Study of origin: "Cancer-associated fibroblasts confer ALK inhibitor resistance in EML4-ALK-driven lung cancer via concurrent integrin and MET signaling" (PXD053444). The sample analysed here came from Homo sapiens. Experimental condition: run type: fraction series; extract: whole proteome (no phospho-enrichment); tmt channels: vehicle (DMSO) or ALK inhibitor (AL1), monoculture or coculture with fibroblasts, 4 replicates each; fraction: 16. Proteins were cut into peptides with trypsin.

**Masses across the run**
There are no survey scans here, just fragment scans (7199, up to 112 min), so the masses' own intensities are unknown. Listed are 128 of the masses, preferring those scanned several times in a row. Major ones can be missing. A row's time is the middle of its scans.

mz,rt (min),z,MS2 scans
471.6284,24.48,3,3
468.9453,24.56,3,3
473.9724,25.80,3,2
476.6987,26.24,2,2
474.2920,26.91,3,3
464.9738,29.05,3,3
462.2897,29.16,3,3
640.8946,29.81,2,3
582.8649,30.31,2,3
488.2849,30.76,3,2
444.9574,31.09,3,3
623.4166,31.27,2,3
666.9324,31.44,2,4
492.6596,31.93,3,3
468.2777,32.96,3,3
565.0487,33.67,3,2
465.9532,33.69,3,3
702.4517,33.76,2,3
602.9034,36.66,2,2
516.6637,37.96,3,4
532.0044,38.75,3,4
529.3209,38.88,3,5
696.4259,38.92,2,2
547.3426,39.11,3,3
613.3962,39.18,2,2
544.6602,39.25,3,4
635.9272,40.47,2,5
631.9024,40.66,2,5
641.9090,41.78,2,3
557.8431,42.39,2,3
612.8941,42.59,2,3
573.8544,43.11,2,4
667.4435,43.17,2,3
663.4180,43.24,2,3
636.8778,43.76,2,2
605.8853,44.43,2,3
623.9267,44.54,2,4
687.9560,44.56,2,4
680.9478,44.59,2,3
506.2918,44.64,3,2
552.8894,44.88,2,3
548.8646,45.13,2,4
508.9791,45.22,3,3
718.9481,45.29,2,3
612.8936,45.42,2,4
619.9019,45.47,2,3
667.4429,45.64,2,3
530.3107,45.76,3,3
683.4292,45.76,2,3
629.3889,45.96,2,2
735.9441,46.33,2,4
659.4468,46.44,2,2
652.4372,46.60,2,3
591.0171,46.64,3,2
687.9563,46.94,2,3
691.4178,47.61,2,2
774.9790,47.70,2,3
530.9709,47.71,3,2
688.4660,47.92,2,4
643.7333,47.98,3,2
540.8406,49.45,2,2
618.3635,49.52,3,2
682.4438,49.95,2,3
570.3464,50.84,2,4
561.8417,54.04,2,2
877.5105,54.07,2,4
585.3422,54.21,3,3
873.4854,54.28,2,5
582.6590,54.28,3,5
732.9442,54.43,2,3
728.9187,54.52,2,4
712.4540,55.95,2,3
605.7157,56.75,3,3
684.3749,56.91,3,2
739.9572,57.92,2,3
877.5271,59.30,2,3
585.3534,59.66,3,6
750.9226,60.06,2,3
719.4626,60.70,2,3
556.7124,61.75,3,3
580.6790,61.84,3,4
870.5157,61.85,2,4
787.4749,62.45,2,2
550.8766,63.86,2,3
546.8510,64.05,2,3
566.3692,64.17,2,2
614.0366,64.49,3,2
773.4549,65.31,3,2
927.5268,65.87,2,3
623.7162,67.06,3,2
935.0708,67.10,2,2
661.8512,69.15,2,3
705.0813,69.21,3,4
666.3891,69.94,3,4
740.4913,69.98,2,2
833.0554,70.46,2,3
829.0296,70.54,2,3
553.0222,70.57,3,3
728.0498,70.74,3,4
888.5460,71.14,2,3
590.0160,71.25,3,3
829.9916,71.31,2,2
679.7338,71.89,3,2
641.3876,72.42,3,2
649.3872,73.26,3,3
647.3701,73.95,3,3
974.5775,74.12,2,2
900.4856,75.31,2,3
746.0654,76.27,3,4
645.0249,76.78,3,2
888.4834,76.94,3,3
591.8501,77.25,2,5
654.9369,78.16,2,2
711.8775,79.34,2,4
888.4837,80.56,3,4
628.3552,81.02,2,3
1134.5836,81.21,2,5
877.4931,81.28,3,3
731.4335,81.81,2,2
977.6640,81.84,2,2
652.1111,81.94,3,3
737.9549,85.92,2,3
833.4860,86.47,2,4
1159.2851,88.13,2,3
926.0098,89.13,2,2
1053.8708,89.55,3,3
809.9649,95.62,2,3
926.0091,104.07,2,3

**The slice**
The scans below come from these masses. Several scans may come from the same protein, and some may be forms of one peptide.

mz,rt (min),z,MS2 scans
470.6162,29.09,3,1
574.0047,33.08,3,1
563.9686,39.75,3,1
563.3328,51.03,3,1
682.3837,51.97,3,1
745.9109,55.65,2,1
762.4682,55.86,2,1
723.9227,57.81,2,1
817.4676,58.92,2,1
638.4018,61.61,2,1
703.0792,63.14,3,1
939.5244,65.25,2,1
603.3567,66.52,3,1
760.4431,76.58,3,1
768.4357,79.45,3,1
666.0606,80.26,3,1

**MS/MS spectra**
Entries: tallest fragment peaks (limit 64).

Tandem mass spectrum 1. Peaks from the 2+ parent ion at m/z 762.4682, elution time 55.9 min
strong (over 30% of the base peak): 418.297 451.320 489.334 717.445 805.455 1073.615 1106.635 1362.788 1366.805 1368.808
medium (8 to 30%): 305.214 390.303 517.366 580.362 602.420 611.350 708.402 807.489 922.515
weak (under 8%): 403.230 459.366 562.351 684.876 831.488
Suggested sequence: (tmtpro)-IAIDNLEK(tmtpro) - 0.99
Source protein: Vesicle transport protein SEC20 (BNIP1, Q12981)
Matched peaks:
  451.32 y1 +K(tmtpro)
  580.36 y2 +E
  807.49 y4 +NL
  922.52 y5 +D
  1106.64 y7 +AI
  418.30 b1 +(tmtpro)-I
  489.33 b2 +A
  602.42 b3 +I
  717.45 b4 +D
  831.49 b5 +N
  1073.62 b7 +LE
  562.35 y2-H2O
  390.30 a1
  305.21 intact tag

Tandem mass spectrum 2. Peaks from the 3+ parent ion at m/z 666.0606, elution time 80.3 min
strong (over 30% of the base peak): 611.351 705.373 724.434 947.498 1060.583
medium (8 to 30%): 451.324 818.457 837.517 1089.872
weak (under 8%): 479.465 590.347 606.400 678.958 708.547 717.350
Suggested sequence: (tmtpro)-GDLDLELVLLC(cam)K(tmtpro) - 0.99
Source protein: Interleukin enhancer-binding factor 3 (ILF3, Q12906)
Matched peaks:
  451.32 y1 +K(tmtpro)
  611.35 y2 +C(cam)
  724.43 y3 +L
  837.52 y4 +L
  590.35 b3 +(tmtpro)-GDL
  705.37 b4 +D
  818.46 b5 +L
  947.50 b6 +E
  1060.58 b7 +L

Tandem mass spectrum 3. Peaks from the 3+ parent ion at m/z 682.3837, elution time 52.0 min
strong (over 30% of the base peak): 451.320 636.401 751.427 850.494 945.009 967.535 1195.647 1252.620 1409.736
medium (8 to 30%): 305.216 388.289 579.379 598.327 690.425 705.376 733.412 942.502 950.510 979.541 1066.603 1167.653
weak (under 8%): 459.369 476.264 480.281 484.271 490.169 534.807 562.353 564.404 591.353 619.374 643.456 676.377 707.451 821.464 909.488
Suggested sequence: (tmtpro)-RFVMEVEVDGQK(tmtpro) - 0.99
Source protein: Interleukin enhancer-binding factor 3 (ILF3, Q12906) (or a close relative)
Matched peaks:
  451.32 y1 +K(tmtpro)
  579.38 y2 +Q
  636.40 y3 +G
  751.43 y4 +D
  850.49 y5 +V
  979.54 y6 +E
  707.45 b3 +(tmtpro)-RFV
  967.54 b5 +ME
  484.27 b5++
  1066.60 b6 +V
  1195.65 b7 +E
  598.33 b7++
  1409.74 b9 +VD
  705.38 b9++
  562.35 y2-NH3
  619.37 y3-NH3
  733.41 y4-H2O
  591.35 b2-NH3
  690.43 b3-NH3
  821.46 b4-NH3
  950.51 b5-NH3
  1167.65 a7
  676.38 parent-H2O+++
  305.22 intact tag

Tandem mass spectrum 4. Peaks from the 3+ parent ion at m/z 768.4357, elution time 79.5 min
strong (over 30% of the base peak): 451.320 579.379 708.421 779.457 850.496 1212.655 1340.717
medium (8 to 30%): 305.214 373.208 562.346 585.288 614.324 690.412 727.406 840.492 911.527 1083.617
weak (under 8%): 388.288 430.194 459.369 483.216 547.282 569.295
Suggested sequence: SNIDALLSRLEQIAAEQK(tmtpro) - 0.99
Source protein: RNA-binding protein Raly (RALY, Q9UKM9)
Matched peaks:
  451.32 y1 +K(tmtpro)
  579.38 y2 +Q
  708.42 y3 +E
  779.46 y4 +A
  850.50 y5 +A
  430.19 b4
  727.41 b7 +ALL
  1083.62 b10 +SRL
  1212.66 b11 +E
  1340.72 b12 +Q
  690.41 y3-H2O
  483.22 b5-H2O
  305.21 intact tag

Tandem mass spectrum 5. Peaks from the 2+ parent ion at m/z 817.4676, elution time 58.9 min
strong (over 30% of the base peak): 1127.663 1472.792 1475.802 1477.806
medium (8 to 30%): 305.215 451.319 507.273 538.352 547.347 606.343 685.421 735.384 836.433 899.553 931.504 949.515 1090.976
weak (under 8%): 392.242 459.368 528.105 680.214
Suggested sequence: (tmtpro)-SDVETIFSK(tmtpro) - 0.99
Source protein: RNA-binding protein Raly (RALY, Q9UKM9)
Matched peaks:
  451.32 y1 +K(tmtpro)
  538.35 y2 +S
  685.42 y3 +F
  899.55 y5 +TI
  1127.66 y7 +VE
  392.24 b1 +(tmtpro)-S
  507.27 b2 +D
  606.34 b3 +V
  735.38 b4 +E
  836.43 b5 +T
  949.52 b6 +I
  931.50 b6-H2O
  305.22 intact tag

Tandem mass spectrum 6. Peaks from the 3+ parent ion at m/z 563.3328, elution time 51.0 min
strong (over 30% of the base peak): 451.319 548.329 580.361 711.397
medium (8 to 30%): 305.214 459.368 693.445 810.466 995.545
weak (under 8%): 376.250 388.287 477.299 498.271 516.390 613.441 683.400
Suggested sequence: (tmtpro)-TAAYVNAIEK(tmtpro) - 0.99
Source protein: Glutamate dehydrogenase 2, mitochondrial (GLUD2, P49448) (or a close relative)
Matched peaks:
  451.32 y1 +K(tmtpro)
  580.36 y2 +E
  693.45 y3 +I
  477.30 b2 +(tmtpro)-TA
  711.40 b4 +AY
  810.47 b5 +V
  995.55 b7 +NA
  683.40 a4
  305.21 intact tag

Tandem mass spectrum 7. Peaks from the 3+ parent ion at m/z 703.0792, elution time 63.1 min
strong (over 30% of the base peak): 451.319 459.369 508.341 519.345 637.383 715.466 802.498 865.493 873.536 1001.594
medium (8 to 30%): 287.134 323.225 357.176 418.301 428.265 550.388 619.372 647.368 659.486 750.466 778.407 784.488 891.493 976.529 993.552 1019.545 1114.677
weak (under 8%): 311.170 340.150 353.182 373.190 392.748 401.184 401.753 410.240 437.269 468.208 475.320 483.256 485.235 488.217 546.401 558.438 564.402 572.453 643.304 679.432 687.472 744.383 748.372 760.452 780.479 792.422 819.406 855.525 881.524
Suggested sequence: (tmtpro)-LTPVSAQLQDIEGK(tmtpro) - 0.99
Source protein: Cytochrome P450 20A1 (CYP20A1, Q6UW02)
Matched peaks:
  451.32 y1 +K(tmtpro)
  508.34 y2 +G
  637.38 y3 +E
  750.47 y4 +I
  865.49 y5 +D
  993.55 y6 +Q
  418.30 b1 +(tmtpro)-L
  519.35 b2 +T
  715.47 b4 +PV
  802.50 b5 +S
  873.54 b6 +A
  1001.59 b7 +Q
  1114.68 b8 +L
  619.37 y3-H2O
  976.53 y6-NH3
  784.49 b5-H2O
  855.53 b6-H2O
  687.47 a4
  287.13 SAQ internal
  357.18 LQD internal
  483.26 PVSAQ internal
  485.24 QLQD internal

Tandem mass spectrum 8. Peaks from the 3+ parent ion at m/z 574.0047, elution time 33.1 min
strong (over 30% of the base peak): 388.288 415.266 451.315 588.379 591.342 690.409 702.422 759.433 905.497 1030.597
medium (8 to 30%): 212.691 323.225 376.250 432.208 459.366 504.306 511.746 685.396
Suggested sequence: (tmtpro)-AQSVSQINHK(tmtpro) - 0.99
Source protein: Golgi-associated PDZ and coiled-coil motif-containing protein (GOPC, Q9HD26)
Matched peaks:
  451.32 y1 +K(tmtpro)
  588.38 y2 +H
  702.42 y3 +N
  1030.60 y6 +SQI
  376.25 b1 +(tmtpro)-A
  504.31 b2 +Q
  591.34 b3 +S
  690.41 b4 +V
  905.50 b6 +SQ
  685.40 y3-NH3
  759.43 b5-H2O

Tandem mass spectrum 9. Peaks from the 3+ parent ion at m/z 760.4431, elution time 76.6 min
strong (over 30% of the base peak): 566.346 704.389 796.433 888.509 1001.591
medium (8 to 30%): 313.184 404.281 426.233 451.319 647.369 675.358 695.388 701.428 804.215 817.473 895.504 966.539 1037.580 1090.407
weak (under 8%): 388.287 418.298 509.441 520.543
Suggested sequence: (tmtpro)-VADNLAIQLAAVTEDK(tmtpro) - 0.99
Source protein: Interleukin enhancer-binding factor 3 (ILF3, Q12906)
Matched peaks:
  451.32 y1 +K(tmtpro)
  566.35 y2 +D
  695.39 y3 +E
  796.43 y4 +T
  895.50 y5 +V
  966.54 y6 +A
  1037.58 y7 +A
  404.28 b1 +(tmtpro)-V
  704.39 b4 +ADN
  817.47 b5 +L
  888.51 b6 +A
  1001.59 b7 +I
  313.18 AIQ internal

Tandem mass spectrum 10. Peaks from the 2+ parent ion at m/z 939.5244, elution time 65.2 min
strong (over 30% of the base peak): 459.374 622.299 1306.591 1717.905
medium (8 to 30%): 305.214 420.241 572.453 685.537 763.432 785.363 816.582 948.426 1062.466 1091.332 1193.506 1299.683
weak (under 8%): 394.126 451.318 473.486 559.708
Suggested sequence: none found

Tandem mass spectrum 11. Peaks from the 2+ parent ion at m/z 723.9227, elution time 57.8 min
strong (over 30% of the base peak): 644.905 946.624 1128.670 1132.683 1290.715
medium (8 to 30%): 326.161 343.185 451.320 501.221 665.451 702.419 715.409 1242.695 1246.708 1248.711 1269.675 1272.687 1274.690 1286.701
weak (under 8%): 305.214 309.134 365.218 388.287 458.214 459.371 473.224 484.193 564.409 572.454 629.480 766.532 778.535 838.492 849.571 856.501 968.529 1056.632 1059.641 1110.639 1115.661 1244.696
Suggested sequence: no reliable match

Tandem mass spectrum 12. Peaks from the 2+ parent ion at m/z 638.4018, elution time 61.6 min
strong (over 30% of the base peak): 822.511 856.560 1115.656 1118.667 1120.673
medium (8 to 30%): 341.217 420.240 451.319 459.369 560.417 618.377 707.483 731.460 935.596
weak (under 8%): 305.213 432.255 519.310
Suggested sequence: (tmtpro)-DVVILGRSL - 0.99
Source protein: Protein O-GlcNAcase (OGA, O60502)
Matched peaks:
  432.26 y4
  856.56 y8
  420.24 b1 +(tmtpro)-D
  519.31 b2 +V
  618.38 b3 +V
  731.46 b4 +I
  305.21 intact tag

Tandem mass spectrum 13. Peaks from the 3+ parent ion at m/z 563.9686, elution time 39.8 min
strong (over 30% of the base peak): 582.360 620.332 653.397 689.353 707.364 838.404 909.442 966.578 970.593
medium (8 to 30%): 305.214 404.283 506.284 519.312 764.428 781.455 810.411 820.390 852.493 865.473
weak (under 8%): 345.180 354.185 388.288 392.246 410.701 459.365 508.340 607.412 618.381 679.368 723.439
Suggested sequence: (tmtpro)-SNNSMAQAMK(tmtpro) - 0.99
Source protein: Charged multivesicular body protein 2a (CHMP2A, O43633)
Matched peaks:
  582.36 y2 +MK(tmtpro)
  653.40 y3 +A
  781.46 y4 +Q
  852.49 y5 +A
  392.25 b1 +(tmtpro)-S
  506.28 b2 +N
  620.33 b3 +N
  707.36 b4 +S
  838.40 b5 +M
  909.44 b6 +A
  764.43 y4-NH3
  689.35 b4-H2O
  820.39 b5-H2O
  679.37 a4
  810.41 a5
  305.21 intact tag

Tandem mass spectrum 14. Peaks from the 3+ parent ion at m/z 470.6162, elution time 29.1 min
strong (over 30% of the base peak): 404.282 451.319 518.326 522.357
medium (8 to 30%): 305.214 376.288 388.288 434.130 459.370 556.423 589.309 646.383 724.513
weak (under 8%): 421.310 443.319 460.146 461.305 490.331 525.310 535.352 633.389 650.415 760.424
Suggested sequence: (tmtpro)-VNQNQAK(tmtpro) - 0.99
Source protein: Sterol-4-alpha-carboxylate 3-dehydrogenase, decarboxylating (NSDHL, Q15738)
Matched peaks:
  451.32 y1 +K(tmtpro)
  522.36 y2 +A
  650.42 y3 +Q
  404.28 b1 +(tmtpro)-V
  518.33 b2 +N
  646.38 b3 +Q
  760.42 b4 +N
  633.39 y3-NH3
  376.29 a1
  490.33 a2
  305.21 intact tag

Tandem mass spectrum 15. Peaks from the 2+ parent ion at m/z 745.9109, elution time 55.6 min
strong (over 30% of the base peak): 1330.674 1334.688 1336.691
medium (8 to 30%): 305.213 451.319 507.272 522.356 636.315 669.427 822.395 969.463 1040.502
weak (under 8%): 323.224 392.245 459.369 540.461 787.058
Suggested sequence: (tmtpro)-SDEWFAK(tmtpro) - 0.99
Source protein: Glyoxalase domain-containing protein 4 (GLOD4, Q9HC38)
Matched peaks:
  451.32 y1 +K(tmtpro)
  522.36 y2 +A
  669.43 y3 +F
  392.25 b1 +(tmtpro)-S
  507.27 b2 +D
  636.32 b3 +E
  822.40 b4 +W
  969.46 b5 +F
  1040.50 b6 +A
  305.21 intact tag

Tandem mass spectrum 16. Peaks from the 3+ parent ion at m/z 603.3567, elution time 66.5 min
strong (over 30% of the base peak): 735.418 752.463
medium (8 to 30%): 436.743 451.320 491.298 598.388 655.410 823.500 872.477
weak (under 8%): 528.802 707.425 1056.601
Suggested sequence: (tmtpro)-WLMHLAPGFK(tmtpro) - 0.99
Source protein: UPF0696 protein C11orf68 (C11orf68, Q9H3H3)
Matched peaks:
  451.32 y1 +K(tmtpro)
  598.39 y2 +F
  655.41 y3 +G
  752.46 y4 +P
  823.50 y5 +A
  491.30 b1 +(tmtpro)-W
  735.42 b3 +LM
  872.48 b4 +H
  436.74 b4++
  1056.60 b6 +LA
  528.80 b6++
  707.43 a3

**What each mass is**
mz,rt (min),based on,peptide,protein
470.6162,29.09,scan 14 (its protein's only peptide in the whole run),(tmtpro)-VNQNQAK(tmtpro),NSDHL (rests on one peptide)
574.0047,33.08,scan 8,(tmtpro)-AQSVSQINHK(tmtpro),GOPC
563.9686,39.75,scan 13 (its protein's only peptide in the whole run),(tmtpro)-SNNSMAQAMK(tmtpro),CHMP2A (rests on one peptide)
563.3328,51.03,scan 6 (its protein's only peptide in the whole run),(tmtpro)-TAAYVNAIEK(tmtpro),GLUD2 (or a close relative) (rests on one peptide)
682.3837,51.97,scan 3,(tmtpro)-RFVMEVEVDGQK(tmtpro),ILF3 (or a close relative)
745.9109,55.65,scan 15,(tmtpro)-SDEWFAK(tmtpro),GLOD4
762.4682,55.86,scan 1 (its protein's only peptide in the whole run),(tmtpro)-IAIDNLEK(tmtpro),BNIP1 (rests on one peptide)
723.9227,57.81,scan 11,unlabelled,-
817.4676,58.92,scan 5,(tmtpro)-SDVETIFSK(tmtpro),RALY
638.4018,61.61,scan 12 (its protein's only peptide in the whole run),(tmtpro)-DVVILGRSL,OGA (rests on one peptide)
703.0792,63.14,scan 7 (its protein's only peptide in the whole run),(tmtpro)-LTPVSAQLQDIEGK(tmtpro),CYP20A1 (rests on one peptide)
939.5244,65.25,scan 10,unlabelled,-
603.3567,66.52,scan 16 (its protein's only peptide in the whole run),(tmtpro)-WLMHLAPGFK(tmtpro),C11orf68 (rests on one peptide)
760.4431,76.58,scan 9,(tmtpro)-VADNLAIQLAAVTEDK(tmtpro),ILF3
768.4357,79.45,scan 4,SNIDALLSRLEQIAAEQK(tmtpro),RALY
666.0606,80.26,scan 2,(tmtpro)-GDLDLELVLLC(cam)K(tmtpro),ILF3

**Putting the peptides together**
- Scans 2, 3 and 9: 3 peptides of Interleukin enhancer-binding factor 3 (ILF3, Q12906). These scans cover residues 106-117, 128-143 and 554-565 of its 894 residues. 1 of the peptides could also come from a close relative.
- Scans 4 and 5: 2 peptides of RNA-binding protein Raly (RALY, Q9UKM9). These scans cover residues 36-44 and 199-216 of its 306 residues.